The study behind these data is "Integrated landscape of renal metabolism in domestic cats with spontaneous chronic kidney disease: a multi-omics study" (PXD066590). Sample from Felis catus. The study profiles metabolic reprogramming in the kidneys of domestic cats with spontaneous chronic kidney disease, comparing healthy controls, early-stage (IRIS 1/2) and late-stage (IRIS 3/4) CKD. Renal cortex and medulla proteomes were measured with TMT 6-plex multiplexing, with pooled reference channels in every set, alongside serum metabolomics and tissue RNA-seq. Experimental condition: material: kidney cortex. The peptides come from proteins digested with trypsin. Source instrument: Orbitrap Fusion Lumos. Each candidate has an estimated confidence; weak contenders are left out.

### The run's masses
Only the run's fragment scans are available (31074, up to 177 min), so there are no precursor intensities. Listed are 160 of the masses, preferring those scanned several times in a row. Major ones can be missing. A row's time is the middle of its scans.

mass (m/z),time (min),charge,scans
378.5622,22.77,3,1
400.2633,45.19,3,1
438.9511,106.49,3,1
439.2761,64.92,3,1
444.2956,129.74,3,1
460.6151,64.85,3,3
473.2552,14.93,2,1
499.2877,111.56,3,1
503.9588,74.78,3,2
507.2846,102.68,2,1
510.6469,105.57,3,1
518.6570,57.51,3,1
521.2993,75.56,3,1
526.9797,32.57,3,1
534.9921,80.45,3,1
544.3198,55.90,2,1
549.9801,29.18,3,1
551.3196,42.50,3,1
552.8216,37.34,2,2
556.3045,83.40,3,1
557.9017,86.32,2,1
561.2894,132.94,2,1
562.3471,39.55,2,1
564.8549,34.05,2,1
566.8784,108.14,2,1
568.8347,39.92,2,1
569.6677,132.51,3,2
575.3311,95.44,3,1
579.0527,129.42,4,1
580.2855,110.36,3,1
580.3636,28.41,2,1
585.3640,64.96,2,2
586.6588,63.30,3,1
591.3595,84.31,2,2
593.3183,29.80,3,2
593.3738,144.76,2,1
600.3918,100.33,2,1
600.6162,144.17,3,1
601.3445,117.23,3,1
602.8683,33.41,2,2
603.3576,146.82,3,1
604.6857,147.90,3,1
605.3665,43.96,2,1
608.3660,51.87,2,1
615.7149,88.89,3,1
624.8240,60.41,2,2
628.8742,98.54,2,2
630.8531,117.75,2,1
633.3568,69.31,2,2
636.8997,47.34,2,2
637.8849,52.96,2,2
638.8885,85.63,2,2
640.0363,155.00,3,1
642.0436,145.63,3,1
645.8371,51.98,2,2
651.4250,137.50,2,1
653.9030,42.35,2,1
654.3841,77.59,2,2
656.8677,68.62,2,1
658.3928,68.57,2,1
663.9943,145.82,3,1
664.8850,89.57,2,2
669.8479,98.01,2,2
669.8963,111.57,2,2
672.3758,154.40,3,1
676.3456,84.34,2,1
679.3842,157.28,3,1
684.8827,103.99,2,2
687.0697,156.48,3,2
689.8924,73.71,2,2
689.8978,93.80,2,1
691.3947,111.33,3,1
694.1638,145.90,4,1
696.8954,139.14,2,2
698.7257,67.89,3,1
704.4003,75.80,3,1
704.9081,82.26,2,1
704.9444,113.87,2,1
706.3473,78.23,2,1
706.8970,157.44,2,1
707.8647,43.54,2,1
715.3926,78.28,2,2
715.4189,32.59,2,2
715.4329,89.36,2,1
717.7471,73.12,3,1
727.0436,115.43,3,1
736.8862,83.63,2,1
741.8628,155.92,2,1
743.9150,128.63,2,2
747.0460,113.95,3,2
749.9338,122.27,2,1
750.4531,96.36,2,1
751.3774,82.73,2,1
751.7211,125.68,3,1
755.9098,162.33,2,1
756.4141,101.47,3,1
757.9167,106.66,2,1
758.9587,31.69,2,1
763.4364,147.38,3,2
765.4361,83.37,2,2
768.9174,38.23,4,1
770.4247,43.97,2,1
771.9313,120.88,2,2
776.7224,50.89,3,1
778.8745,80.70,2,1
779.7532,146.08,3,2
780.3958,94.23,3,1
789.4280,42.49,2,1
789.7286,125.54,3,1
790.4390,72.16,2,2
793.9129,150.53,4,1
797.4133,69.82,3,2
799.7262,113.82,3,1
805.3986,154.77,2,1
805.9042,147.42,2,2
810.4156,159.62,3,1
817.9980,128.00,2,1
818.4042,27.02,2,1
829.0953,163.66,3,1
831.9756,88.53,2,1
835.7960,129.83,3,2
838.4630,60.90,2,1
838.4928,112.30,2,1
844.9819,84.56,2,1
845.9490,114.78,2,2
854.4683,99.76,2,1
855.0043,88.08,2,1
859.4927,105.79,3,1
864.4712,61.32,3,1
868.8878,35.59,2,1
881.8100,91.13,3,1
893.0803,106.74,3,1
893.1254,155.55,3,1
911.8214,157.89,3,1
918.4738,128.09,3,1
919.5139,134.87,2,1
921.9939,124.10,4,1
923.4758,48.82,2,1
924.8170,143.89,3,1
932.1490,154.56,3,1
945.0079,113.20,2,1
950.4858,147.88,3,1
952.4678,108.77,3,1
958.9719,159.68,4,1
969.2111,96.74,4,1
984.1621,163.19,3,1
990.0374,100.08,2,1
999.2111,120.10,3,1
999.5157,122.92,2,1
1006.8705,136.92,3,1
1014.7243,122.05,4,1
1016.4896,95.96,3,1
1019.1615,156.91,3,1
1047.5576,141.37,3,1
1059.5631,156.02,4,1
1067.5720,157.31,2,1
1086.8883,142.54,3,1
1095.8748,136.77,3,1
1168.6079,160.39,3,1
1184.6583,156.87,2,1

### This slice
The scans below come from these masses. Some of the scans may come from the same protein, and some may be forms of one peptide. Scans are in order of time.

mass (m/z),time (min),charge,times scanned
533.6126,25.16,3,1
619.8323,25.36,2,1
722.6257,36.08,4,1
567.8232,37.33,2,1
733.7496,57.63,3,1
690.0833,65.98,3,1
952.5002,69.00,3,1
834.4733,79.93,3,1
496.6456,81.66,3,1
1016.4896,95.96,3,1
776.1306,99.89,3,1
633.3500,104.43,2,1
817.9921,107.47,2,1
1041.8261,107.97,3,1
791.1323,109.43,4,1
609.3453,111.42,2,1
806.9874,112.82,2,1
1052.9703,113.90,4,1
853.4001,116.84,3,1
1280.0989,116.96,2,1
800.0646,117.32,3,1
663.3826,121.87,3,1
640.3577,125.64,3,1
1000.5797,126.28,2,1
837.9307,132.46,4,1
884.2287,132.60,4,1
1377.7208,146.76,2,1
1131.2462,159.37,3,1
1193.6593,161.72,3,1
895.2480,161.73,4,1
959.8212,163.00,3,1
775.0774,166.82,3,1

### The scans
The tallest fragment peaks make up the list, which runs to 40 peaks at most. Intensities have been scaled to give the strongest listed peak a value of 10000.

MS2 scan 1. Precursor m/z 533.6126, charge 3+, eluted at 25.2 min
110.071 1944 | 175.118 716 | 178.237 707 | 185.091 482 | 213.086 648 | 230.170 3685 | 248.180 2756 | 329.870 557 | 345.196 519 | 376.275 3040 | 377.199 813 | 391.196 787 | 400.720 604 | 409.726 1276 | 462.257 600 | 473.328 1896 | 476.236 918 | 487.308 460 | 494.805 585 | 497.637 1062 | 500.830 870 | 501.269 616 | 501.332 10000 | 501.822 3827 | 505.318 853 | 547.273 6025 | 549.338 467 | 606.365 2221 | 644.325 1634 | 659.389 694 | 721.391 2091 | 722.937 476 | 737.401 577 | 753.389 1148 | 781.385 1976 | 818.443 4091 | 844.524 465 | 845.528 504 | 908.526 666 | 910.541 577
Possible peptides:
* [+229.1629]-DMAPHPDTEK[+229.1629] (high, 99%)
From: Microtubule-associated protein (MAP4, A0ABI8AQJ9)
Peak labels: 376.28 -> y1 +K[+229.1629], 505.32 -> y2 +E, 606.37 -> y3 +T, 721.39 -> y4 +D, 818.44 -> y5 +P, 409.73 -> y5++, 345.20 -> b1 +[+229.1629]-D, 476.24 -> b2 +M, 547.27 -> b3 +A, 644.33 -> b4 +P, 781.39 -> b5 +H, 391.20 -> b5++, 487.31 -> y2-H2O, 400.72 -> y5-H2O++, 753.39 -> a5, 185.09 -> PD-CO internal, 213.09 -> PD internal, 110.07 -> immonium H, 230.17 -> cleaved tag

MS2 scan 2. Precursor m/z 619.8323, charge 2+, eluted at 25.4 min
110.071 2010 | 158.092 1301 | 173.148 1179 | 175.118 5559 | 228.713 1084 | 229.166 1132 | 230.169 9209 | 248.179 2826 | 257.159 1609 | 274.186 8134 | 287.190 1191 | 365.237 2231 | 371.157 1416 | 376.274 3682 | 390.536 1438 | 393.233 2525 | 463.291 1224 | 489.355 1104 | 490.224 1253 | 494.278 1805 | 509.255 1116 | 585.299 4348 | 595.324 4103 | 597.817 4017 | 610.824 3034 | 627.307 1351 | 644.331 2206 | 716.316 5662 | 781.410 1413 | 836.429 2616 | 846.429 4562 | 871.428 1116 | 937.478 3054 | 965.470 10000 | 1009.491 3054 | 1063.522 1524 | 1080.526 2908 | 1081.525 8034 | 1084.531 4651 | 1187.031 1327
Possible peptides:
* [+229.1629]-YTTPSGEVR (high, 99%)
From: Aminopeptidase (NPEPPS, A0ABI7XWW4)
Peak labels: 175.12 -> y1 +R, 274.19 -> y2 +V, 644.33 -> y6, 846.43 -> y8 +TT, 393.23 -> b1 +[+229.1629]-Y, 494.28 -> b2 +T, 595.32 -> b3 +T, 836.43 -> b6 +PSG, 965.47 -> b7 +E, 158.09 -> y1-NH3, 257.16 -> y2-NH3, 627.31 -> y6-NH3, 365.24 -> a1, 937.48 -> a7, 610.82 -> prec-H2O++, 371.16 -> PSGE internal, 230.17 -> cleaved tag

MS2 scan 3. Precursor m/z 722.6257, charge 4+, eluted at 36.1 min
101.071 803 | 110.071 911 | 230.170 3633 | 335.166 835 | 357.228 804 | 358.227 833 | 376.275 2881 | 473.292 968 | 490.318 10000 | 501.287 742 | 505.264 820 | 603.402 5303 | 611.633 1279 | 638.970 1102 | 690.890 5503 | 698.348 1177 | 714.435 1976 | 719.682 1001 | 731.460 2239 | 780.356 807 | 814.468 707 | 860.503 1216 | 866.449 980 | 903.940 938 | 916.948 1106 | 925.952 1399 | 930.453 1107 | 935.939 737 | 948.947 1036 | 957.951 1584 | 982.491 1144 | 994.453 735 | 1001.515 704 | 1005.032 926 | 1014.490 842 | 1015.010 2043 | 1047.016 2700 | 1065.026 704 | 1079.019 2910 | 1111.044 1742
Possible peptides:
* [+229.1629]-QM[+15.9949]M[+15.9949]QVDEHARPQTTLEQLNK[+229.1629] (high, 99%)
From: Acetyl-CoA acyltransferase 2 (ACAA2, A0ABI7Y556)
Peak labels: 376.28 -> y1 +K[+229.1629], 490.32 -> y2 +N, 603.40 -> y3 +L, 731.46 -> y4 +Q, 860.50 -> y5 +E, 814.47 -> y12++, 1005.03 -> y15++ +DEH, 358.23 -> b1 +[+229.1629]-Q, 505.26 -> b2 +M[+15.9949], 780.36 -> b4 +M[+15.9949]Q, 994.45 -> b6 +VD, 957.95 -> b14++, 638.97 -> b14+++, 1014.49 -> b15++ +L, 1079.02 -> b16++ +E, 719.68 -> b16+++, 473.29 -> y2-NH3, 714.44 -> y4-NH3, 930.45 -> b6-CH4SO, 948.95 -> b14-H2O++, 101.07 -> immonium Q, 110.07 -> immonium H, 230.17 -> cleaved tag

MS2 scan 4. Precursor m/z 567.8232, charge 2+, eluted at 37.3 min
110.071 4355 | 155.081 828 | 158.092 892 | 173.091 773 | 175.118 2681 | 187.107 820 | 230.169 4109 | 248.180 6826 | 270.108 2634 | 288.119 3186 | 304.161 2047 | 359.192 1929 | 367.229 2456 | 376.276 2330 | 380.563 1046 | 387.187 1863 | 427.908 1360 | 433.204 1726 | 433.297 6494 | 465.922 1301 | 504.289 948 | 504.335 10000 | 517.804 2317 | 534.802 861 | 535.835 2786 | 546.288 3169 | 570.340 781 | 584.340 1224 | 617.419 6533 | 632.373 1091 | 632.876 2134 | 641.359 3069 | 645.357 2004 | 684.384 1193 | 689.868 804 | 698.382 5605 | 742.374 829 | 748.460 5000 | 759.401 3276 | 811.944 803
Possible peptides:
* ATDVMIAGK[+229.1629] (high, 99%)
From: S-adenosyl-L-homocysteine hydrolase NAD binding domain-containing protein (AHCY, A0ABI7Z0G6)
Peak labels: 376.28 -> y1 +K[+229.1629], 433.30 -> y2 +G, 504.34 -> y3 +A, 617.42 -> y4 +I, 748.46 -> y5 +M, 173.09 -> b2 +AT, 288.12 -> b3 +D, 387.19 -> b4 +V, 155.08 -> b2-H2O, 270.11 -> b3-H2O, 359.19 -> a4, 230.17 -> cleaved tag

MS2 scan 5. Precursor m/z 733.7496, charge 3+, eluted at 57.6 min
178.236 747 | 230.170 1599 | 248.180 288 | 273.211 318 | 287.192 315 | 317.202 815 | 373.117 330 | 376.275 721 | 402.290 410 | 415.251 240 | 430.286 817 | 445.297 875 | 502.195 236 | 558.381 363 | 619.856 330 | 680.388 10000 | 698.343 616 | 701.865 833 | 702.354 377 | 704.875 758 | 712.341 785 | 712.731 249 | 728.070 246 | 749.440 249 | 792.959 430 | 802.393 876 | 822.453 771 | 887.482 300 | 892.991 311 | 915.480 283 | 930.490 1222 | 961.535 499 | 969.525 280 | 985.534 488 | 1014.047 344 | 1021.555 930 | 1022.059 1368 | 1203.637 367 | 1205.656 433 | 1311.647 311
Possible peptides:
* [+229.1629]-GQAESPLGIRPQQMTK[+229.1629] (fairly high, 90%)
From: leucine--tRNA ligase (LARS1, A0ABI7Y1U2)
Peak labels: 376.28 -> y1 +K[+229.1629], 961.54 -> y6, 749.44 -> y11++, 792.96 -> y12++ +S, 892.99 -> y14++ +AE, 287.19 -> b1 +[+229.1629]-G, 415.25 -> b2 +Q, 702.35 -> b5 +AES, 969.53 -> b8 +PLG, 619.86 -> b10++ +IR, 728.07 -> prec-NH3+++, 230.17 -> cleaved tag

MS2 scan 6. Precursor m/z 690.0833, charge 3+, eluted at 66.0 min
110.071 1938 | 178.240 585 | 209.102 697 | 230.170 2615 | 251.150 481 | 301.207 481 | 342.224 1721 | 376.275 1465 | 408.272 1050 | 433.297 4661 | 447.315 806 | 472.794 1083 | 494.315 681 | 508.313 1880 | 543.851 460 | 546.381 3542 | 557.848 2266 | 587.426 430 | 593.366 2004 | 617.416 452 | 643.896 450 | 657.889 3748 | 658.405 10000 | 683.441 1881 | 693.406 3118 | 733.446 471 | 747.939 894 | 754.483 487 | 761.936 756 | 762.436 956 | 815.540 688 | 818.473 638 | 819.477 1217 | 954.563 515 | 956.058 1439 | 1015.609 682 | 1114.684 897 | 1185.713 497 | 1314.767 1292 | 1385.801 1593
Possible peptides:
* [+229.1629]-K[+229.1629]LDEAVAEAHLGK[+229.1629] (high, 99%)
From: S-adenosyl-L-homocysteine hydrolase NAD binding domain-containing protein (AHCY, A0ABI7Z0G6)
Peak labels: 376.28 -> y1 +K[+229.1629], 433.30 -> y2 +G, 546.38 -> y3 +L, 683.44 -> y4 +H, 342.22 -> y4++, 754.48 -> y5 +A, 954.56 -> y7 +AE, 587.43 -> b1 +[+229.1629]-K[+229.1629], 815.54 -> b3 +LD, 408.27 -> b3++, 472.79 -> b4++ +E, 1015.61 -> b5 +A, 508.31 -> b5++, 1114.68 -> b6 +V, 557.85 -> b6++, 1185.71 -> b7 +A, 593.37 -> b7++, 1314.77 -> b8 +E, 657.89 -> b8++, 1385.80 -> b9 +A, 693.41 -> b9++, 761.94 -> b10++ +H, 818.47 -> b11++ +L, 209.10 -> AH internal, 251.15 -> HL internal, 110.07 -> immonium H, 230.17 -> cleaved tag, 762.44 -> b10++ iso1

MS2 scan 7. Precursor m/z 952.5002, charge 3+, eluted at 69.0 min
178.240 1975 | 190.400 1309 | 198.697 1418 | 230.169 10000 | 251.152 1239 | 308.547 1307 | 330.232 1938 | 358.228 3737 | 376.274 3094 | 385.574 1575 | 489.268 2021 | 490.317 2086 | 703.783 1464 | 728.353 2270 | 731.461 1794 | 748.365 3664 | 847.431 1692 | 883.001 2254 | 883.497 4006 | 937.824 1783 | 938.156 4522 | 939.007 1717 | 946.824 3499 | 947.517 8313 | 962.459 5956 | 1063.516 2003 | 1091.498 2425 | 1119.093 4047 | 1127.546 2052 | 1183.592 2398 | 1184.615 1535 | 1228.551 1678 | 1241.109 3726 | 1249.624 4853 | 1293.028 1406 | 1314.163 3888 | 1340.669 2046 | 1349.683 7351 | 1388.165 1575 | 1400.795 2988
Compared with scan 3, the neutral mass is about 31.99 Da lighter. Recurring here: that scan's b1, y1, y2 and y4. Shifted by that mass: scan 3's b4 to 748.37, b6 to 962.46.
Possible peptides:
* [+229.1629]-QMMQVDEHARPQTTLEQLNK[+229.1629] (high, 99%)
From: Acetyl-CoA acyltransferase 2 (ACAA2, A0ABI7Y556)
Peak labels: 376.27 -> y1 +K[+229.1629], 490.32 -> y2 +N, 731.46 -> y4 +QL, 1400.80 -> y10, 883.00 -> y13++ +HAR, 947.52 -> y14++ +E, 1249.62 -> y19++, 358.23 -> b1 +[+229.1629]-Q, 489.27 -> b2 +M, 748.37 -> b4 +MQ, 847.43 -> b5 +V, 962.46 -> b6 +D, 1091.50 -> b7 +E, 1228.55 -> b8 +H, 728.35 -> b10++ +AR, 1183.59 -> b18++, 939.01 -> y14-NH3++, 1241.11 -> y19-NH3++, 330.23 -> a1, 946.82 -> prec-NH3+++, 230.17 -> cleaved tag, 883.50 -> y13++ iso1

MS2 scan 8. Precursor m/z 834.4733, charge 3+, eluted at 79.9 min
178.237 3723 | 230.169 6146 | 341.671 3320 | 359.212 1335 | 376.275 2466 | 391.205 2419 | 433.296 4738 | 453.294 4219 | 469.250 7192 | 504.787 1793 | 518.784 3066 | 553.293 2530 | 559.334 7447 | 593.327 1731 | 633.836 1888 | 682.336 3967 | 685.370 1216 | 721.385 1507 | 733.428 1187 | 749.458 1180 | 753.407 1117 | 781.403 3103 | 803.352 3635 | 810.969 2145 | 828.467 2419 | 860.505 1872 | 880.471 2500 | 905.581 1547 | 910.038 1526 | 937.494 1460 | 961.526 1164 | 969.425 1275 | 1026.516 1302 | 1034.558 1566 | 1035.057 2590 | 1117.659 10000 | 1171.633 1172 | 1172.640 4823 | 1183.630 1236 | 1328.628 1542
Possible peptides: no reliable match

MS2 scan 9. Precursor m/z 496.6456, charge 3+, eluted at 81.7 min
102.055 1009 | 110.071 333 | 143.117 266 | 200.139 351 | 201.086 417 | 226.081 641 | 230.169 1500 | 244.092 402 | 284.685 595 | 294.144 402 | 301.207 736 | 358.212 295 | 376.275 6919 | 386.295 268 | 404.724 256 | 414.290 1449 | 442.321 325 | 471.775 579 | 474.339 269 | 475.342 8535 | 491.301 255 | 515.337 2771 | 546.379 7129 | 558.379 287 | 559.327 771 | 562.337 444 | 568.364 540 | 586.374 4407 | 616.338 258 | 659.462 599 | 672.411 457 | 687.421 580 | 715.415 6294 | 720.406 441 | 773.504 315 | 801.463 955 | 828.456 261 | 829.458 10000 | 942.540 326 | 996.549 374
Possible peptides:
* [+229.1629]-AITAENLAVK[+229.1629] (high, 99%)
From: Acetyl-CoA acyltransferase 2 (ACAA2, A0ABI7Y556)
Peak labels: 376.28 -> y1 +K[+229.1629], 475.34 -> y2 +V, 546.38 -> y3 +A, 659.46 -> y4 +L, 773.50 -> y5 +N, 301.21 -> b1 +[+229.1629]-A, 414.29 -> b2 +I, 515.34 -> b3 +T, 586.37 -> b4 +A, 715.42 -> b5 +E, 829.46 -> b6 +N, 942.54 -> b7 +L, 568.36 -> b4-H2O, 996.55 -> b8-NH3, 386.30 -> a2, 558.38 -> a4, 687.42 -> a5, 801.46 -> a6, 201.09 -> AE internal, 226.08 -> EN-H2O internal, 244.09 -> EN internal, 102.06 -> immonium E, 230.17 -> cleaved tag

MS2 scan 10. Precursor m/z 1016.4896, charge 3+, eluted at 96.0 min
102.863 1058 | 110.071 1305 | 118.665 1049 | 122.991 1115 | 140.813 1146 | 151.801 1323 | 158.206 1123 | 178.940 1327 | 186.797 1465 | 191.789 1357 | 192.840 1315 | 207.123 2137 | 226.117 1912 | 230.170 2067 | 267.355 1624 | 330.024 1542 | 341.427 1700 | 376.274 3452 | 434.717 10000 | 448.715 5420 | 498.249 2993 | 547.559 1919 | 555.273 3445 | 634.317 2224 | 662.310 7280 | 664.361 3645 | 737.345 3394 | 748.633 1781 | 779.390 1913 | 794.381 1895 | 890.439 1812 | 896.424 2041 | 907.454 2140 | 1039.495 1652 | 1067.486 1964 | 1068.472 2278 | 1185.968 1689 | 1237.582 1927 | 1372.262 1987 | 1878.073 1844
Possible peptides:
* [+229.1629]-QGSC[+57.0215]PHVNTDFPQLGLC[+57.0215]QDQC[+57.0215]K[+229.1629] (fairly high, 90%)
From: WAP four-disulfide core domain protein 2 (WFDC2, A0ABI8A4Y9)
Peak labels: 376.27 -> y1 +K[+229.1629], 664.36 -> y3 +QC[+57.0215], 779.39 -> y4 +D, 907.45 -> y5 +Q, 1067.49 -> y6 +C[+57.0215], 1237.58 -> y8 +GL, 662.31 -> b4, 896.42 -> b6 +PH, 448.72 -> b6++, 498.25 -> b7++ +V, 555.27 -> b8++ +N, 634.32 -> a4, 226.12 -> PQ internal, 110.07 -> immonium H, 230.17 -> cleaved tag

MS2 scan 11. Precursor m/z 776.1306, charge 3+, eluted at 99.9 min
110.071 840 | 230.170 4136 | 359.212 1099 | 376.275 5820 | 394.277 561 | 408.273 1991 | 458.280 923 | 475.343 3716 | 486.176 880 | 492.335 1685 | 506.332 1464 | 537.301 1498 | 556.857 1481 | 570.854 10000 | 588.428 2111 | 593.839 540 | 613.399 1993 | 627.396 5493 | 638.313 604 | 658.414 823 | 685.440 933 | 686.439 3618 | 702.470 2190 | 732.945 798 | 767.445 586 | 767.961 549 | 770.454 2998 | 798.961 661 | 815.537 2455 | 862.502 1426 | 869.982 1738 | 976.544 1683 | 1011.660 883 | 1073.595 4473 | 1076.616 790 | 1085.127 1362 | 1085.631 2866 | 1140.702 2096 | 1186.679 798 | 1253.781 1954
Possible peptides:
* [+229.1629]-EVK[+229.1629]PVELPNC[+57.0215]NLVK[+229.1629] (high, 99%)
From: Paraoxonase (PON1, A0ABI7WBS0)
Peak labels: 376.28 -> y1 +K[+229.1629], 475.34 -> y2 +V, 588.43 -> y3 +L, 702.47 -> y4 +N, 862.50 -> y5 +C[+57.0215], 976.54 -> y6 +N, 1073.60 -> y7 +P, 537.30 -> y7++, 1186.68 -> y8 +L, 593.84 -> y8++, 359.21 -> b1 +[+229.1629]-E, 458.28 -> b2 +V, 815.54 -> b3 +K[+229.1629], 408.27 -> b3++, 1011.66 -> b5 +PV, 506.33 -> b5++, 1140.70 -> b6 +E, 570.85 -> b6++, 1253.78 -> b7 +L, 627.40 -> b7++, 732.95 -> b9++ +PN, 869.98 -> b11++ +C[+57.0215]N, 685.44 -> y4-NH3, 770.45 -> prec-NH3+++, 486.18 -> PNC[+57.0215]N internal, 230.17 -> cleaved tag

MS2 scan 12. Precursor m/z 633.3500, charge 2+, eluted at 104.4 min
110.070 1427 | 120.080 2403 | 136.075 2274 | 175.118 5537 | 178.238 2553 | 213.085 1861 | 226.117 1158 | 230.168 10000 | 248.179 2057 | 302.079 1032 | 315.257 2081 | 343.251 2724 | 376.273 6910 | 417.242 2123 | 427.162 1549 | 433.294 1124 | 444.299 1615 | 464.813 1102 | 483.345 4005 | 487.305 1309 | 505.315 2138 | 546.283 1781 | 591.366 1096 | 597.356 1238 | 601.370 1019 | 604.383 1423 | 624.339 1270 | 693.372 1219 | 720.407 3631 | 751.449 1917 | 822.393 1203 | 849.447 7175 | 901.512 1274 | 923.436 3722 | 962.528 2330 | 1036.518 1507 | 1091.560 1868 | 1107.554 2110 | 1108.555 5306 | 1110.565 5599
Possible peptides:
* [+229.1629]-LTFEELER (high, 99%)
From: Ig-like domain-containing protein (NEXN, A0ABI7XGP1)
Peak labels: 175.12 -> y1 +R, 417.24 -> y3 +LE, 546.28 -> y4 +E, 822.39 -> y6 +FE, 923.44 -> y7 +T, 343.25 -> b1 +[+229.1629]-L, 444.30 -> b2 +T, 591.37 -> b3 +F, 720.41 -> b4 +E, 849.45 -> b5 +E, 962.53 -> b6 +L, 315.26 -> a1, 624.34 -> prec-H2O++, 120.08 -> immonium F, 230.17 -> cleaved tag

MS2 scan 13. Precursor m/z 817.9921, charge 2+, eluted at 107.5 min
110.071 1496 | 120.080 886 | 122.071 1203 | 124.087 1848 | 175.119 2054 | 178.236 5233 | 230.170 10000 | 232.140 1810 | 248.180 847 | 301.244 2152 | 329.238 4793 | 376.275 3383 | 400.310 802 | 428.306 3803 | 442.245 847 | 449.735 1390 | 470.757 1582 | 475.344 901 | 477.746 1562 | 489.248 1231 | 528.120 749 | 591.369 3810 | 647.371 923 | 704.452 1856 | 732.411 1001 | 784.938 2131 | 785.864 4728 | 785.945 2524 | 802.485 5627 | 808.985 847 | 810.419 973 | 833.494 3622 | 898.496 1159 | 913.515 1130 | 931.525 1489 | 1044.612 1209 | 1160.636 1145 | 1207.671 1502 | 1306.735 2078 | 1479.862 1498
Possible peptides:
* [+229.1629]-VVYIEPTEVK[+229.1629] (high, 99%)
From: Fel d 7 allergen (E5D2Z5)
Peak labels: 376.28 -> y1 +K[+229.1629], 475.34 -> y2 +V, 802.49 -> y5 +PTE, 931.53 -> y6 +E, 1044.61 -> y7 +I, 1207.67 -> y8 +Y, 1306.74 -> y9 +V, 329.24 -> b1 +[+229.1629]-V, 428.31 -> b2 +V, 591.37 -> b3 +Y, 704.45 -> b4 +I, 833.49 -> b5 +E, 1160.64 -> b8 +PTE, 913.52 -> y6-H2O, 301.24 -> a1, 400.31 -> a2, 808.99 -> prec-H2O++, 230.17 -> cleaved tag

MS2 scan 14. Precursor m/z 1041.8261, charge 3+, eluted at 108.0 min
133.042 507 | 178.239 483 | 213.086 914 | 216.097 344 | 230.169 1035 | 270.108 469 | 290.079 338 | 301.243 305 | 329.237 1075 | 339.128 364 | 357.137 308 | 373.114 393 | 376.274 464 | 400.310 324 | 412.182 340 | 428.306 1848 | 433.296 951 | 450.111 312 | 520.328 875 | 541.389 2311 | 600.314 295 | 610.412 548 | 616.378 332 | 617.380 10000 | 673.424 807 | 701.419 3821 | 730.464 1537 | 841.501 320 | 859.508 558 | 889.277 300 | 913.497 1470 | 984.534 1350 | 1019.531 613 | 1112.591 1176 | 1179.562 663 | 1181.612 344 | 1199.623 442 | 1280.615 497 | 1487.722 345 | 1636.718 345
Possible peptides:
* [+229.1629]-VVLC[+57.0215]PDAQSQC[+57.0215]PDGSTC[+57.0215]C[+57.0215]ELPSGK[+229.1629] (high, 99%)
From: G-protein coupled receptors family 2 profile 1 domain-containing protein (GRN, A0ABI7ZKN1)
Peak labels: 376.27 -> y1 +K[+229.1629], 433.30 -> y2 +G, 520.33 -> y3 +S, 617.38 -> y4 +P, 730.46 -> y5 +L, 859.51 -> y6 +E, 1019.53 -> y7 +C[+57.0215], 1179.56 -> y8 +C[+57.0215], 1280.62 -> y9 +T, 329.24 -> b1 +[+229.1629]-V, 428.31 -> b2 +V, 541.39 -> b3 +L, 701.42 -> b4 +C[+57.0215], 913.50 -> b6 +PD, 984.53 -> b7 +A, 1112.59 -> b8 +Q, 1199.62 -> b9 +S, 1487.72 -> b11 +QC[+57.0215], 841.50 -> y6-H2O, 1181.61 -> b9-H2O, 301.24 -> a1, 400.31 -> a2, 673.42 -> a4, 213.09 -> PD internal, 216.10 -> QS internal, 270.11 -> PDG internal, 290.08 -> C[+57.0215]E internal, 357.14 -> PDGS internal, 373.11 -> C[+57.0215]PD internal, 412.18 -> PDAQ internal, 450.11 -> C[+57.0215]C[+57.0215]E internal, 133.04 -> immonium C(cam), 230.17 -> cleaved tag

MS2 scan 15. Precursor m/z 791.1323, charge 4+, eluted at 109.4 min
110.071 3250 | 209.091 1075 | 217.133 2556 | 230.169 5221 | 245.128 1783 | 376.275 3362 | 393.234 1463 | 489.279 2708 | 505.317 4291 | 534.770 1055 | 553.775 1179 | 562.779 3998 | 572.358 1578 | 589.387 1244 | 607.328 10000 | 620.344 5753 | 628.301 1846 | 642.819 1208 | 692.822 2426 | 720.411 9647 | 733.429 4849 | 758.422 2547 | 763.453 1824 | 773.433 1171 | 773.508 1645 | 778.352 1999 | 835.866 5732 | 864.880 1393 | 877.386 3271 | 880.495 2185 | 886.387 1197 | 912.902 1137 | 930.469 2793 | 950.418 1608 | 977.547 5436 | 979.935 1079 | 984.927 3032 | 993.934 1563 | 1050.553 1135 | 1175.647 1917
Possible peptides:
* [+229.1629]-ATGLAN[+0.9840]GDHGMEGNDTAGSPTPFLDEK[+229.1629] (high, 98%)
From: Microtubule-associated protein (MAP4, A0ABI8AQJ9)
Peak labels: 376.28 -> y1 +K[+229.1629], 505.32 -> y2 +E, 620.34 -> y3 +D, 733.43 -> y4 +L, 880.50 -> y5 +F, 977.55 -> y6 +P, 489.28 -> y6++, 1175.65 -> y8 +PT, 572.36 -> b4, 758.42 -> b6 +AN[+0.9840], 930.47 -> b8 +GD, 562.78 -> b10++ +HG, 628.30 -> b11++ +M, 692.82 -> b12++ +E, 778.35 -> b14++ +GN, 835.87 -> b15++ +D, 886.39 -> b16++ +T, 950.42 -> b18++ +AG, 993.93 -> b19++ +S, 553.78 -> b10-H2O++, 877.39 -> b16-H2O++, 912.90 -> b17-H2O++, 984.93 -> b19-H2O++, 217.13 -> PF-CO internal, 245.13 -> PF internal, 110.07 -> immonium H, 230.17 -> cleaved tag

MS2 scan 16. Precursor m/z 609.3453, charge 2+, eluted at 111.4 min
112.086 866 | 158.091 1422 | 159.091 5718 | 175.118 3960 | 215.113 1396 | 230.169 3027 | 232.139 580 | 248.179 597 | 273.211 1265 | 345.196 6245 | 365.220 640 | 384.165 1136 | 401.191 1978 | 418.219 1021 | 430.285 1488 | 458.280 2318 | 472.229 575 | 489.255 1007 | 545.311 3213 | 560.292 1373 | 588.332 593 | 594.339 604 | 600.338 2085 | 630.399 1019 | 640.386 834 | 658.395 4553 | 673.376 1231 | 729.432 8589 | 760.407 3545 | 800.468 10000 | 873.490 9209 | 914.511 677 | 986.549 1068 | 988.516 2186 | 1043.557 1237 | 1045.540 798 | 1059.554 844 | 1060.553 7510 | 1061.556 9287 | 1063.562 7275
Possible peptides:
* [+229.1629]-DISLAAWGR (high, 99%)
From: S-adenosyl-L-homocysteine hydrolase NAD binding domain-containing protein (AHCY, A0ABI7Z0G6)
Peak labels: 175.12 -> y1 +R, 232.14 -> y2 +G, 418.22 -> y3 +W, 489.26 -> y4 +A, 560.29 -> y5 +A, 673.38 -> y6 +L, 760.41 -> y7 +S, 873.49 -> y8 +I, 345.20 -> b1 +[+229.1629]-D, 458.28 -> b2 +I, 545.31 -> b3 +S, 658.40 -> b4 +L, 729.43 -> b5 +A, 800.47 -> b6 +A, 986.55 -> b7 +W, 158.09 -> y1-NH3, 215.11 -> y2-NH3, 401.19 -> y3-NH3, 472.23 -> y4-NH3, 640.39 -> b4-H2O, 430.29 -> a2, 630.40 -> a4, 600.34 -> prec-H2O++, 112.09 -> immonium R-NH3, 159.09 -> immonium W, 230.17 -> cleaved tag

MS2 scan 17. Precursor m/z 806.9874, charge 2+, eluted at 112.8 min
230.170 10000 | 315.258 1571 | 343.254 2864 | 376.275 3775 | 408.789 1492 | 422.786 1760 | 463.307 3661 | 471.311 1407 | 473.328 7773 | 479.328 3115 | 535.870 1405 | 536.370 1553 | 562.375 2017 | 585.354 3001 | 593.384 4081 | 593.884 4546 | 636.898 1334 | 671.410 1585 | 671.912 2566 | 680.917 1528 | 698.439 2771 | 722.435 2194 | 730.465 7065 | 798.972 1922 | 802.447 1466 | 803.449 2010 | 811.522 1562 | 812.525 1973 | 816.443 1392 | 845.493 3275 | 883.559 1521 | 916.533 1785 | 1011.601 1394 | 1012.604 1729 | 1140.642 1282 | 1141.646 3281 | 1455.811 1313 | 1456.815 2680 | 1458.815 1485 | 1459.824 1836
Possible peptides:
* [+229.1629]-IQNILAEEPK[+229.1629] (high, 99%)
From: Paraoxonase (PON1, A0ABI7WBS0)
Peak labels: 376.28 -> y1 +K[+229.1629], 473.33 -> y2 +P, 802.45 -> y5 +AEE, 343.25 -> b1 +[+229.1629]-I, 471.31 -> b2 +Q, 585.35 -> b3 +N, 698.44 -> b4 +I, 811.52 -> b5 +L, 1011.60 -> b7 +AE, 1140.64 -> b8 +E, 315.26 -> a1, 230.17 -> cleaved tag, 1012.60 -> b7 iso1

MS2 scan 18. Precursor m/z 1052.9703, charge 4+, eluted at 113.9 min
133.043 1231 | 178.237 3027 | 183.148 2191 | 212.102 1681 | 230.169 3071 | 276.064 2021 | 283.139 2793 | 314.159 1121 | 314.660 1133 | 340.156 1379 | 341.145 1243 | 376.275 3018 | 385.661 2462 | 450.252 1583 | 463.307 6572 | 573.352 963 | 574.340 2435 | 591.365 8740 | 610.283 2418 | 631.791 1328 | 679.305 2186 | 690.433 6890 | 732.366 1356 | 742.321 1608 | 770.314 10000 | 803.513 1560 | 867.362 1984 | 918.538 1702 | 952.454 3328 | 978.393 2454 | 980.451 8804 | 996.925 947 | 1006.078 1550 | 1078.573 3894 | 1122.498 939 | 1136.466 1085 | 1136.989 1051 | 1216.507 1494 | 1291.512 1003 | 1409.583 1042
Possible peptides:
* [+229.1629]-YGC[+57.0215]C[+57.0215]PIPNAVC[+57.0215]C[+57.0215]SDHLHC[+57.0215]C[+57.0215]PQDTVC[+57.0215]DLVQSK[+229.1629] (fairly high, 90%)
From: G-protein coupled receptors family 2 profile 1 domain-containing protein (GRN, A0ABI7ZKN1)
Peak labels: 376.28 -> y1 +K[+229.1629], 463.31 -> y2 +S, 591.37 -> y3 +Q, 690.43 -> y4 +V, 803.51 -> y5 +L, 918.54 -> y6 +D, 1078.57 -> y7 +C[+57.0215], 450.25 -> b2 +[+229.1629]-YG, 610.28 -> b3 +C[+57.0215], 770.31 -> b4 +C[+57.0215], 867.36 -> b5 +P, 980.45 -> b6 +I, 573.35 -> y3-H2O, 574.34 -> y3-NH3, 742.32 -> a4, 952.45 -> a6, 212.10 -> PN internal, 276.06 -> C[+57.0215]D internal, 283.14 -> PNA internal, 341.15 -> PQD internal, 133.04 -> immonium C(cam), 230.17 -> cleaved tag

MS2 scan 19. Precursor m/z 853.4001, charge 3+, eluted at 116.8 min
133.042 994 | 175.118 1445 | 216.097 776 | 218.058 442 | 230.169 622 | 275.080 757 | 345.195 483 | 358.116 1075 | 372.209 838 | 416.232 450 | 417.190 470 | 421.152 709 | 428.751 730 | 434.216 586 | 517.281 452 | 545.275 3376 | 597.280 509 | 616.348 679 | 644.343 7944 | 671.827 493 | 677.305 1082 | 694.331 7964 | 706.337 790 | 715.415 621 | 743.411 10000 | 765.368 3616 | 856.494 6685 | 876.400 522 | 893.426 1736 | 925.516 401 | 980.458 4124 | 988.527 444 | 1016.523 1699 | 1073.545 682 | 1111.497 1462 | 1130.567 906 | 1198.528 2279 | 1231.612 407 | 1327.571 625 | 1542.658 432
Possible peptides:
* [+229.1629]-DAEVVLC[+57.0215]GGTESMSQAPYC[+57.0215]VR (high, 99%)
From: Acetyl-CoA acyltransferase 2 (ACAA2, A0ABI7Y556)
Peak labels: 175.12 -> y1 +R, 434.22 -> y3 +C[+57.0215]V, 597.28 -> y4 +Y, 694.33 -> y5 +P, 765.37 -> y6 +A, 893.43 -> y7 +Q, 980.46 -> y8 +S, 1111.50 -> y9 +M, 1198.53 -> y10 +S, 1327.57 -> y11 +E, 1542.66 -> y14 +GGT, 345.20 -> b1 +[+229.1629]-D, 416.23 -> b2 +A, 545.28 -> b3 +E, 644.34 -> b4 +V, 743.41 -> b5 +V, 856.49 -> b6 +L, 1016.52 -> b7 +C[+57.0215], 1073.55 -> b8 +G, 1130.57 -> b9 +G, 1231.61 -> b10 +T, 417.19 -> y3-NH3, 677.31 -> y5-NH3, 876.40 -> y7-NH3, 517.28 -> a3, 616.35 -> a4, 715.42 -> a5, 988.53 -> a7, 216.10 -> SQ internal, 218.06 -> C[+57.0215]G internal, 275.08 -> C[+57.0215]GG internal, 421.15 -> PYC[+57.0215] internal, 133.04 -> immonium C(cam), 230.17 -> cleaved tag

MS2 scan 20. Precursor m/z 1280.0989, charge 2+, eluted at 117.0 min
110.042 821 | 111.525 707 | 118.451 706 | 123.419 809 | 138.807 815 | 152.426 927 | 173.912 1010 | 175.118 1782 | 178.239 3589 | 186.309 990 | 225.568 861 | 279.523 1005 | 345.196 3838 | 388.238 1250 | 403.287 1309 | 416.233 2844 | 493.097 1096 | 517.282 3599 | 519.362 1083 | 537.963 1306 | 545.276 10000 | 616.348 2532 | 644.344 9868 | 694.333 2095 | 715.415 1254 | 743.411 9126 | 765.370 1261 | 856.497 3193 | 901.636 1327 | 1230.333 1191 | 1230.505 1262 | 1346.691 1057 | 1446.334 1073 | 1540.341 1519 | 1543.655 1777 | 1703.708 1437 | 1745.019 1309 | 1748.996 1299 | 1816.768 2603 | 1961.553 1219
Possible peptides:
* [+229.1629]-DAEVVLC[+57.0215]GGTESMSQAPYC[+57.0215]VR at M+1 (fairly high, 85%)
* [+229.1629]-DAEVVLC[+57.0215]GGTESMSQ[+0.9840]APYC[+57.0215]VR (very low, 5%)
Either deamidation, or the instrument picked a heavier isotope.
From: Acetyl-CoA acyltransferase 2 (ACAA2, A0ABI7Y556)
Peak labels under the best match: 175.12 -> y1 +R, 694.33 -> y5, 765.37 -> y6 +A, 345.20 -> b1 +[+229.1629]-D, 416.23 -> b2 +A, 545.28 -> b3 +E, 644.34 -> b4 +V, 743.41 -> b5 +V, 856.50 -> b6 +L, 388.24 -> a2, 517.28 -> a3, 616.35 -> a4, 715.42 -> a5

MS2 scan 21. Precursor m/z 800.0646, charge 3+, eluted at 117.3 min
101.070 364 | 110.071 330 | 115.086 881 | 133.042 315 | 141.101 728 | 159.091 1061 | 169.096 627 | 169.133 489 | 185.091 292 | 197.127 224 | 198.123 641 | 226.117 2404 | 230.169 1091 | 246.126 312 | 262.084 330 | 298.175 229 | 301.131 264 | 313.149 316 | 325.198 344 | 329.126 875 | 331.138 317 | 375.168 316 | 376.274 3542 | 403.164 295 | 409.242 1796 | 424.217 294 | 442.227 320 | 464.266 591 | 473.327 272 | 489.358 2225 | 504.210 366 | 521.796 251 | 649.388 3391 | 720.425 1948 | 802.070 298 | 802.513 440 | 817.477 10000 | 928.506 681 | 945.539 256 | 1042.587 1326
Possible peptides: no peptide assigned

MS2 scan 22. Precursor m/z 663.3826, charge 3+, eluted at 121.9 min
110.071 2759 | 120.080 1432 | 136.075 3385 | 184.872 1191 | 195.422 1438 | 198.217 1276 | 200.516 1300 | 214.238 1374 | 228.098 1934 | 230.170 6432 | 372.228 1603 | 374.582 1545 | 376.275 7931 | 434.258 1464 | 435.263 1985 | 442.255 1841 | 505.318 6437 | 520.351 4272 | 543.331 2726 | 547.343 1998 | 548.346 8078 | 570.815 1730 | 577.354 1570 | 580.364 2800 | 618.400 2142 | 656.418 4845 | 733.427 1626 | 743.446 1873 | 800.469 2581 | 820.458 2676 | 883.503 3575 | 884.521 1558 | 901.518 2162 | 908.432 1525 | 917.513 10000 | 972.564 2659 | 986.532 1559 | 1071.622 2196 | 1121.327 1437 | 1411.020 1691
Possible peptides:
* [+229.1629]-ALELSGTAVPSDLEK[+229.1629] (high, 99%)
From: Probable ATP-dependent RNA helicase DDX46 (DDX46, A0ABI7ZQW6)
Peak labels: 376.28 -> y1 +K[+229.1629], 505.32 -> y2 +E, 618.40 -> y3 +L, 733.43 -> y4 +D, 820.46 -> y5 +S, 917.51 -> y6 +P, 543.33 -> b3 +[+229.1629]-ALE, 656.42 -> b4 +L, 743.45 -> b5 +S, 800.47 -> b6 +G, 901.52 -> b7 +T, 972.56 -> b8 +A, 1071.62 -> b9 +V, 883.50 -> b7-H2O, 230.17 -> cleaved tag

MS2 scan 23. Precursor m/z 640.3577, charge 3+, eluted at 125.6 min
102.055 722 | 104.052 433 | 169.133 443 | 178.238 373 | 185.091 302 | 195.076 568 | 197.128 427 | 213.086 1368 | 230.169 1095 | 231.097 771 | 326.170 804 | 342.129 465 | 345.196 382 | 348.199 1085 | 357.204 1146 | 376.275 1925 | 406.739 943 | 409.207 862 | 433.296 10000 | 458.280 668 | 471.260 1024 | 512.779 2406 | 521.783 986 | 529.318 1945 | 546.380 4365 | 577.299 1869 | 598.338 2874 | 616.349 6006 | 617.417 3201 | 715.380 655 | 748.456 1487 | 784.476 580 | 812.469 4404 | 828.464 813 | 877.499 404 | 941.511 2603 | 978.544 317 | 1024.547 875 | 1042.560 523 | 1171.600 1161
Possible peptides:
* [+229.1629]-DLASPVETEMALGK[+229.1629] (high, 99%)
From: Microtubule-associated protein (MAP4, A0ABI8AQJ9)
Peak labels: 376.28 -> y1 +K[+229.1629], 433.30 -> y2 +G, 546.38 -> y3 +L, 617.42 -> y4 +A, 748.46 -> y5 +M, 877.50 -> y6 +E, 978.54 -> y7 +T, 345.20 -> b1 +[+229.1629]-D, 458.28 -> b2 +L, 529.32 -> b3 +A, 616.35 -> b4 +S, 812.47 -> b6 +PV, 941.51 -> b7 +E, 1042.56 -> b8 +T, 1171.60 -> b9 +E, 598.34 -> b4-H2O, 1024.55 -> b8-H2O, 784.48 -> a6, 169.13 -> PV-CO internal, 185.09 -> SP internal, 197.13 -> PV internal, 213.09 -> ET-H2O internal, 231.10 -> ET internal, 326.17 -> PVE internal, 102.06 -> immonium E, 104.05 -> immonium M, 230.17 -> cleaved tag

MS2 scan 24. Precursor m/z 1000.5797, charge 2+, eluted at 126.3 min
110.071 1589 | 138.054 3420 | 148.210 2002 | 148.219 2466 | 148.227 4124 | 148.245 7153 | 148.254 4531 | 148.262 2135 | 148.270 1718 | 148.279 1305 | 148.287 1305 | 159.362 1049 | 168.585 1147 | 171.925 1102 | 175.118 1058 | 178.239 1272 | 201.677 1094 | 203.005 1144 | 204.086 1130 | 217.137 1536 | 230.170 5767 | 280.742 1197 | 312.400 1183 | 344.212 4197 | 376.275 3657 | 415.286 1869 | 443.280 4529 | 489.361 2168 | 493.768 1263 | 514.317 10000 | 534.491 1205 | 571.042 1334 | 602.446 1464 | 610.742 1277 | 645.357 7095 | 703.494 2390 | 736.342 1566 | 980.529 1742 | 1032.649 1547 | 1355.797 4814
Possible peptides:
* [+229.1629]-NVAMPPETEVTLIK[+229.1629] (high, 99%)
From: Microtubule-associated protein (MAP4, A0ABI8AQJ9)
Peak labels: 376.28 -> y1 +K[+229.1629], 489.36 -> y2 +I, 602.45 -> y3 +L, 703.49 -> y4 +T, 1032.65 -> y7 +TEV, 1355.80 -> y10 +PPE, 344.21 -> b1 +[+229.1629]-N, 443.28 -> b2 +V, 514.32 -> b3 +A, 645.36 -> b4 +M, 415.29 -> a2, 230.17 -> cleaved tag

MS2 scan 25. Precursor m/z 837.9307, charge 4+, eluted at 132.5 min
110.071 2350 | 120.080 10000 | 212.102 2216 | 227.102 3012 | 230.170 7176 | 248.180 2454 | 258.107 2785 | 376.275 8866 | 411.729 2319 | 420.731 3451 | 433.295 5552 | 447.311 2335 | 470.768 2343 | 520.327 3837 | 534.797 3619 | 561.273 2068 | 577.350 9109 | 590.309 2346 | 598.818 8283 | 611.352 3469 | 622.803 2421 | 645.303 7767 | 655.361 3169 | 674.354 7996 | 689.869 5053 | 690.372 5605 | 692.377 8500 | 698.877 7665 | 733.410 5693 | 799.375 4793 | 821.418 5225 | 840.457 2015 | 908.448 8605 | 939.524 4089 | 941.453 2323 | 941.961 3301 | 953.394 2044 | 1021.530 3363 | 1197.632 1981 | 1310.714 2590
Possible peptides:
* [+229.1629]-IMHQTVQELSPNC[+57.0215]NVSFLLSEDGSGK[+229.1629] (high, 99%)
From: hexokinase (HK1, A0ABI7Y7U3)
Peak labels: 376.28 -> y1 +K[+229.1629], 433.30 -> y2 +G, 520.33 -> y3 +S, 577.35 -> y4 +G, 692.38 -> y5 +D, 821.42 -> y6 +E, 908.45 -> y7 +S, 1021.53 -> y8 +L, 611.35 -> b3 +[+229.1629]-IMH, 840.46 -> b5 +QT, 420.73 -> b5++, 939.52 -> b6 +V, 598.82 -> b8++ +QE, 655.36 -> b9++ +L, 698.88 -> b10++ +S, 941.45 -> b14++, 411.73 -> b5-H2O++, 590.31 -> b8-NH3++, 689.87 -> b10-H2O++, 212.10 -> PN internal, 258.11 -> QE internal, 110.07 -> immonium H, 120.08 -> immonium F, 230.17 -> cleaved tag, 690.37 -> b10-H2O++ iso1, 941.96 -> b14++ iso1

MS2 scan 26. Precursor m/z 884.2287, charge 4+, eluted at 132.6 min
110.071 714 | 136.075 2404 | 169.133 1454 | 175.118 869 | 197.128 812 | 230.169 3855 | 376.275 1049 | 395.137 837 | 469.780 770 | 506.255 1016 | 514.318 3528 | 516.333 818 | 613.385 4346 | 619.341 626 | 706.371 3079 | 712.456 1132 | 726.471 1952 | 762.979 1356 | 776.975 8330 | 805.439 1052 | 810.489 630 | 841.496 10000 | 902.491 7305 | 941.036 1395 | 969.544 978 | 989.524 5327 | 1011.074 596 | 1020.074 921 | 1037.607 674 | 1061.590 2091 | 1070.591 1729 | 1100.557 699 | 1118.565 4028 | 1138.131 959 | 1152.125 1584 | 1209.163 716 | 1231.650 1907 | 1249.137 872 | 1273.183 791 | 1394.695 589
Possible peptides:
* [+229.1629]-VGQVIDPVTGK[+229.1629]PC[+57.0215]AGTTYLESPVSLETTR (high, 99%)
From: Mitochondrial ribosomal protein S17 (MRPS17, A0ABI7XP30)
Peak labels: 175.12 -> y1 +R, 506.26 -> y4 +ETT, 619.34 -> y5 +L, 706.37 -> y6 +S, 805.44 -> y7 +V, 902.49 -> y8 +P, 989.52 -> y9 +S, 1118.57 -> y10 +E, 1231.65 -> y11 +L, 1249.14 -> y21++, 514.32 -> b3 +[+229.1629]-VGQ, 613.39 -> b4 +V, 726.47 -> b5 +I, 841.50 -> b6 +D, 1037.61 -> b8 +PV, 776.98 -> b11++ +TGK[+229.1629], 941.04 -> b14++ +PC[+57.0215]A, 969.54 -> b15++ +G, 1020.07 -> b16++ +T, 1070.59 -> b17++ +T, 1152.13 -> b18++ +Y, 1273.18 -> b20++ +LE, 1100.56 -> y10-H2O, 1061.59 -> b17-H2O++, 169.13 -> PV-CO internal, 197.13 -> PV internal, 516.33 -> TGK[+229.1629] internal, 712.46 -> PVTGK[+229.1629] internal, 136.08 -> immonium Y, 230.17 -> cleaved tag

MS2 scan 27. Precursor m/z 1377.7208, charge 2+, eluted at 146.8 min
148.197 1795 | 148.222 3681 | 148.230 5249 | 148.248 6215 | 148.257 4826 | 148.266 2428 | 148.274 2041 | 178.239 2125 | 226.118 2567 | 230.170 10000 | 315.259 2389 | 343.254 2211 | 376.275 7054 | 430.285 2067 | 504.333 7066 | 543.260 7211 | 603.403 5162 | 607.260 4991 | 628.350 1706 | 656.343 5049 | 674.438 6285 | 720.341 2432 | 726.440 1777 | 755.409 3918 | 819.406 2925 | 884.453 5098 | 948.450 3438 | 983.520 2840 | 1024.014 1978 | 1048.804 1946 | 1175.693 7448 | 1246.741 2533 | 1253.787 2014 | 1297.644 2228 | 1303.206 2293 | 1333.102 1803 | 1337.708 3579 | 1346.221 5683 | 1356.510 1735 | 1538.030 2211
Possible peptides:
* [+229.1629]-DM[+15.9949]DLVEVNEAFAPQYLAVQK[+229.1629] (high, 99%)
From: Acetyl-CoA acyltransferase 2 (ACAA2, A0ABI7Y556)
Peak labels: 376.28 -> y1 +K[+229.1629], 504.33 -> y2 +Q, 603.40 -> y3 +V, 674.44 -> y4 +A, 1175.69 -> y8, 1246.74 -> y9 +A, 607.26 -> b3 +[+229.1629]-DM[+15.9949]D, 720.34 -> b4 +L, 819.41 -> b5 +V, 948.45 -> b6 +E, 543.26 -> b3-CH4SO, 656.34 -> b4-CH4SO, 755.41 -> b5-CH4SO, 884.45 -> b6-CH4SO, 983.52 -> b7-CH4SO, 1297.64 -> b10-CH4SO, 230.17 -> cleaved tag

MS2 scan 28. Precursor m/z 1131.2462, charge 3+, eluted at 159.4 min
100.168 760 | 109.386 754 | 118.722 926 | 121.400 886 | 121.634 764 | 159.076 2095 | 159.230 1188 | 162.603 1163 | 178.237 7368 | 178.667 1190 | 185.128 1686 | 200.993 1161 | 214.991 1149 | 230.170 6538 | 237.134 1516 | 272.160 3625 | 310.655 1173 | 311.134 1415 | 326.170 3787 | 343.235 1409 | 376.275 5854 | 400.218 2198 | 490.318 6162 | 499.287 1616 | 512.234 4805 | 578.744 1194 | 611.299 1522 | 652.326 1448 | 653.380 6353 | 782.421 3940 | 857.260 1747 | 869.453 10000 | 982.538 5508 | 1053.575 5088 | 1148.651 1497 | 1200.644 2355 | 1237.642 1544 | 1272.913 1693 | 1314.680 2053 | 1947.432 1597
Possible peptides:
* SALVGAPLDADVNEEGVQQALNFALSEYNK[+229.1629] (fairly high, 90%)
From: Cystatin C (CST3, D5MTH1)
Peak labels: 376.28 -> y1 +K[+229.1629], 490.32 -> y2 +N, 653.38 -> y3 +Y, 782.42 -> y4 +E, 869.45 -> y5 +S, 982.54 -> y6 +L, 1053.58 -> y7 +A, 1200.64 -> y8 +F, 1314.68 -> y9 +N, 159.08 -> b2 +SA, 272.16 -> b3 +L, 499.29 -> b6 +VGA, 185.13 -> AL internal, 326.17 -> PLD internal, 512.23 -> PLDAD internal, 611.30 -> PLDADV internal, 230.17 -> cleaved tag

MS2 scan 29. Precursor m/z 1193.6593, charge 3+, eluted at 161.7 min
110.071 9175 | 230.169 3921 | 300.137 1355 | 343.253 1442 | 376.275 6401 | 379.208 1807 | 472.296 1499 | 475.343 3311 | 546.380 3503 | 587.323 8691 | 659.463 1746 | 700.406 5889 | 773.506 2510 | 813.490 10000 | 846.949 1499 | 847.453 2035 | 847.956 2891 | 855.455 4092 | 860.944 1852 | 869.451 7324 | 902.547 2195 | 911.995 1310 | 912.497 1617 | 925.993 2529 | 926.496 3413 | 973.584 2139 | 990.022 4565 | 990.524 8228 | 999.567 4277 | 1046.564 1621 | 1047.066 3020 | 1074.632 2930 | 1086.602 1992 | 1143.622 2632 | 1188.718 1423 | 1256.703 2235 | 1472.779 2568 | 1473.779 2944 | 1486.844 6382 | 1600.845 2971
Possible peptides:
* [+229.1629]-LEDILWSGLTDQHIQLPMAITAENLAVK[+229.1629] at M+1 (fairly high, 90%)
From: Acetyl-CoA acyltransferase 2 (ACAA2, A0ABI7Y556)
Peak labels: 376.28 -> y1 +K[+229.1629], 475.34 -> y2 +V, 546.38 -> y3 +A, 659.46 -> y4 +L, 773.51 -> y5 +N, 902.55 -> y6 +E, 973.58 -> y7 +A, 1074.63 -> y8 +T, 1486.84 -> y12, 343.25 -> b1 +[+229.1629]-L, 472.30 -> b2 +E, 587.32 -> b3 +D, 700.41 -> b4 +I, 813.49 -> b5 +L, 999.57 -> b6 +W, 1086.60 -> b7 +S, 1143.62 -> b8 +G, 1256.70 -> b9 +L, 1472.78 -> b11 +TD, 1600.85 -> b12 +Q, 869.45 -> b13++ +H, 925.99 -> b14++ +I, 990.02 -> b15++ +Q, 1046.56 -> b16++ +L, 860.94 -> b13-NH3++, 300.14 -> PMA internal, 379.21 -> QHI internal, 110.07 -> immonium H, 230.17 -> cleaved tag, 926.50 -> b14++ iso1, 990.52 -> b15++ iso1, 1047.07 -> b16++ iso1, 1473.78 -> b11 iso1

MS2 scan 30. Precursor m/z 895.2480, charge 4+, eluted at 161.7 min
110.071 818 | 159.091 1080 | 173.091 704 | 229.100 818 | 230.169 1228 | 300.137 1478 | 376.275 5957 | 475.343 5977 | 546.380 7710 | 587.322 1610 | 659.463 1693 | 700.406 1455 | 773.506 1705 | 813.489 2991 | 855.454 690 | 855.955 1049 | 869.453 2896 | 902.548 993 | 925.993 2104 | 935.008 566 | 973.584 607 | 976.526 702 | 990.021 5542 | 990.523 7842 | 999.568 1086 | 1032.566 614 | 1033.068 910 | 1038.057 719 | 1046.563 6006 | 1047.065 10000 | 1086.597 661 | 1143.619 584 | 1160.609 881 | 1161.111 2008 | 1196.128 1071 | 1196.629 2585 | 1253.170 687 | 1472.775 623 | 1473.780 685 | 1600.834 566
Compared with scan 9, this peptide measures about 2090.05 Da heavier. Recurring here: that scan's y1, y2, y3, y4 and y5.
Possible peptides:
* [+229.1629]-LEDILWSGLTDQHIQLPMAITAENLAVK[+229.1629] (high, 99%)
From: Acetyl-CoA acyltransferase 2 (ACAA2, A0ABI7Y556)
Peak labels: 376.28 -> y1 +K[+229.1629], 475.34 -> y2 +V, 546.38 -> y3 +A, 659.46 -> y4 +L, 773.51 -> y5 +N, 902.55 -> y6 +E, 973.58 -> y7 +A, 587.32 -> b3 +[+229.1629]-LED, 700.41 -> b4 +I, 813.49 -> b5 +L, 999.57 -> b6 +W, 1086.60 -> b7 +S, 1143.62 -> b8 +G, 1472.78 -> b11 +LTD, 1600.83 -> b12 +Q, 869.45 -> b13++ +H, 925.99 -> b14++ +I, 990.02 -> b15++ +Q, 1046.56 -> b16++ +L, 1160.61 -> b18++ +PM, 1196.13 -> b19++ +A, 1038.06 -> b16-NH3++, 173.09 -> TA internal, 229.10 -> PM internal, 300.14 -> PMA internal, 110.07 -> immonium H, 159.09 -> immonium W, 230.17 -> cleaved tag, 990.52 -> b15++ iso1, 1047.07 -> b16++ iso1, 1161.11 -> b18++ iso1, 1196.63 -> b19++ iso1, 1473.78 -> b11 iso1

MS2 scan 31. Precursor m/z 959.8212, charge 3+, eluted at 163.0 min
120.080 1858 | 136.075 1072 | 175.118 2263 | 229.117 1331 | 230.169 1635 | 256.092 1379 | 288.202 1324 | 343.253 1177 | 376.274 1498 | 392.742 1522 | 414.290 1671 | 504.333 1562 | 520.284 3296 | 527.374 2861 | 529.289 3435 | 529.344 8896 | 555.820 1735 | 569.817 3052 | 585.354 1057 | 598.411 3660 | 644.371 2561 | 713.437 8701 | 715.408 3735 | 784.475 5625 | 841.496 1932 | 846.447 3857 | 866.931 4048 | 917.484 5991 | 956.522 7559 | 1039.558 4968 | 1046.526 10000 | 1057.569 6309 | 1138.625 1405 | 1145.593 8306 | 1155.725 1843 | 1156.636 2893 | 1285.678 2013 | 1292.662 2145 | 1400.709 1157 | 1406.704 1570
Possible peptides:
* [+229.1629]-LALADAGDTVEDANFVEAMADAGILR (high, 99%)
From: leucine--tRNA ligase (LARS1, A0ABI7Y1U2)
Peak labels: 175.12 -> y1 +R, 288.20 -> y2 +L, 529.34 -> y5 +AGI, 644.37 -> y6 +D, 715.41 -> y7 +A, 846.45 -> y8 +M, 917.48 -> y9 +A, 1046.53 -> y10 +E, 1145.59 -> y11 +V, 1292.66 -> y12 +F, 1406.70 -> y13 +N, 343.25 -> b1 +[+229.1629]-L, 414.29 -> b2 +A, 527.37 -> b3 +L, 598.41 -> b4 +A, 713.44 -> b5 +D, 784.48 -> b6 +A, 841.50 -> b7 +G, 956.52 -> b8 +D, 1057.57 -> b9 +T, 1156.64 -> b10 +V, 1285.68 -> b11 +E, 1400.71 -> b12 +D, 1039.56 -> b9-H2O, 1138.63 -> b10-H2O, 229.12 -> VE internal, 120.08 -> immonium F, 230.17 -> cleaved tag

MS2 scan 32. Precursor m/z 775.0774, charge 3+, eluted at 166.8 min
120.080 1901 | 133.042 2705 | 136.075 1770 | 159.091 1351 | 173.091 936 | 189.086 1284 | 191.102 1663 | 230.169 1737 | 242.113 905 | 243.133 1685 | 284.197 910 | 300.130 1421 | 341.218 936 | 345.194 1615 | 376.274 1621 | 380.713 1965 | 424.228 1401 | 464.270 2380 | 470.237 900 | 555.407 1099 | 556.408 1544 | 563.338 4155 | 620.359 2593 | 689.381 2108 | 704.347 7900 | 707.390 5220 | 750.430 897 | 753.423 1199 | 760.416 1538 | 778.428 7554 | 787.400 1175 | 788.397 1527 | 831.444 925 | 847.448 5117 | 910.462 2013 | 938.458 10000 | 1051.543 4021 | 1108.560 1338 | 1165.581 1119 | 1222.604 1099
Possible peptides:
* [+229.1629]-YAVGSAC[+57.0215]IGGGQGIAVIIESTA (high, 99%)
From: Acetyl-CoA acyltransferase 2 (ACAA2, A0ABI7Y556)
Peak labels: 191.10 -> y2 +TA, 464.27 -> b2 +[+229.1629]-YA, 563.34 -> b3 +V, 620.36 -> b4 +G, 707.39 -> b5 +S, 778.43 -> b6 +A, 938.46 -> b7 +C[+57.0215], 1051.54 -> b8 +I, 1108.56 -> b9 +G, 1165.58 -> b10 +G, 1222.60 -> b11 +G, 173.09 -> y2-H2O, 689.38 -> b5-H2O, 760.42 -> b6-H2O, 750.43 -> a6, 910.46 -> a7, 189.09 -> ST internal, 243.13 -> IE internal, 284.20 -> IAV internal, 300.13 -> GGGQ internal, 341.22 -> GIAV internal, 133.04 -> immonium C(cam), 136.08 -> immonium Y, 230.17 -> cleaved tag

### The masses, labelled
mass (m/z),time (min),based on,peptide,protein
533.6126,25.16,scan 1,[+229.1629]-DMAPHPDTEK[+229.1629],MAP4
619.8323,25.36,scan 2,[+229.1629]-YTTPSGEVR,NPEPPS
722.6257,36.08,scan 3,[+229.1629]-QM[+15.9949]M[+15.9949]QVDEHARPQTTLEQLNK[+229.1629],ACAA2
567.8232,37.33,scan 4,ATDVMIAGK[+229.1629],AHCY
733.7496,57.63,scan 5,[+229.1629]-GQAESPLGIRPQQMTK[+229.1629],LARS1
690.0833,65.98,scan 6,[+229.1629]-K[+229.1629]LDEAVAEAHLGK[+229.1629],AHCY
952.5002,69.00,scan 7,[+229.1629]-QMMQVDEHARPQTTLEQLNK[+229.1629],ACAA2
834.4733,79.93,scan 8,unassigned,-
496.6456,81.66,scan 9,[+229.1629]-AITAENLAVK[+229.1629],ACAA2
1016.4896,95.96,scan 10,[+229.1629]-QGSC[+57.0215]PHVNTDFPQLGLC[+57.0215]QDQC[+57.0215]K[+229.1629],WFDC2
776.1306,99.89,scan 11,[+229.1629]-EVK[+229.1629]PVELPNC[+57.0215]NLVK[+229.1629],PON1
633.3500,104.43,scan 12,[+229.1629]-LTFEELER,NEXN
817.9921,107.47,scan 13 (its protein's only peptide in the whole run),[+229.1629]-VVYIEPTEVK[+229.1629],Fel d 7 allergen (E5D2Z5) (rests on one peptide)
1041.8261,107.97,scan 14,[+229.1629]-VVLC[+57.0215]PDAQSQC[+57.0215]PDGSTC[+57.0215]C[+57.0215]ELPSGK[+229.1629],GRN
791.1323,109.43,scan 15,[+229.1629]-ATGLAN[+0.9840]GDHGMEGNDTAGSPTPFLDEK[+229.1629],MAP4
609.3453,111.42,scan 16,[+229.1629]-DISLAAWGR,AHCY
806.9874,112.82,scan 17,[+229.1629]-IQNILAEEPK[+229.1629],PON1
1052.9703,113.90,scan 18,[+229.1629]-YGC[+57.0215]C[+57.0215]PIPNAVC[+57.0215]C[+57.0215]SDHLHC[+57.0215]C[+57.0215]PQDTVC[+57.0215]DLVQSK[+229.1629],GRN
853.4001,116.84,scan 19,[+229.1629]-DAEVVLC[+57.0215]GGTESMSQAPYC[+57.0215]VR,ACAA2
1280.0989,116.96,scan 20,[+229.1629]-DAEVVLC[+57.0215]GGTESMSQAPYC[+57.0215]VR at M+1,ACAA2
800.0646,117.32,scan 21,unassigned,-
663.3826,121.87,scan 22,[+229.1629]-ALELSGTAVPSDLEK[+229.1629],DDX46
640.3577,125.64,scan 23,[+229.1629]-DLASPVETEMALGK[+229.1629],MAP4
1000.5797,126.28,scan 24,[+229.1629]-NVAMPPETEVTLIK[+229.1629],MAP4
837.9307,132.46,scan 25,[+229.1629]-IMHQTVQELSPNC[+57.0215]NVSFLLSEDGSGK[+229.1629],HK1
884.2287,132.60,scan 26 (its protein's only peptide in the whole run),[+229.1629]-VGQVIDPVTGK[+229.1629]PC[+57.0215]AGTTYLESPVSLETTR,MRPS17 (rests on one peptide)
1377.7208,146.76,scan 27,[+229.1629]-DM[+15.9949]DLVEVNEAFAPQYLAVQK[+229.1629],ACAA2
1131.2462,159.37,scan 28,SALVGAPLDADVNEEGVQQALNFALSEYNK[+229.1629],CST3
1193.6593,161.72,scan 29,[+229.1629]-LEDILWSGLTDQHIQLPMAITAENLAVK[+229.1629] at M+1,ACAA2
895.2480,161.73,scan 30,[+229.1629]-LEDILWSGLTDQHIQLPMAITAENLAVK[+229.1629],ACAA2
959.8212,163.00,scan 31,[+229.1629]-LALADAGDTVEDANFVEAMADAGILR,LARS1
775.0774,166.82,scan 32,[+229.1629]-YAVGSAC[+57.0215]IGGGQGIAVIIESTA,ACAA2

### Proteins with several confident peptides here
- Scans 1, 15, 23 and 24: 4 peptides of Microtubule-associated protein (MAP4, A0ABI8AQJ9). These scans cover residues 81-107, 454-463 and 496-523 of its 2258 residues.
- Scans 3, 7, 9, 19, 20, 27, 29, 30 and 32: 6 peptides of Acetyl-CoA acyltransferase 2 (ACAA2, A0ABI7Y556). These scans cover residues 110-130, 144-171, 215-234, 313-332 and 376-397 of its 397 residues.
- Scans 4, 6 and 16: 3 peptides of S-adenosyl-L-homocysteine hydrolase NAD binding domain-containing protein (AHCY, A0ABI7Z0G6). These scans cover residues 19-27, 214-222 and 397-409 of its 440 residues.
- Scans 5 and 31: 2 peptides of leucine--tRNA ligase (LARS1, A0ABI7Y1U2). These scans cover residues 617-632 and 741-766 of its 1176 residues.
- Scans 11 and 17: 2 peptides of Paraoxonase (PON1, A0ABI7WBS0). These scans cover residues 33-46 and 307-316 of its 333 residues.
- Scans 14 and 18: 2 peptides of G-protein coupled receptors family 2 profile 1 domain-containing protein (GRN, A0ABI7ZKN1). These scans cover residues 280-334 of its 667 residues.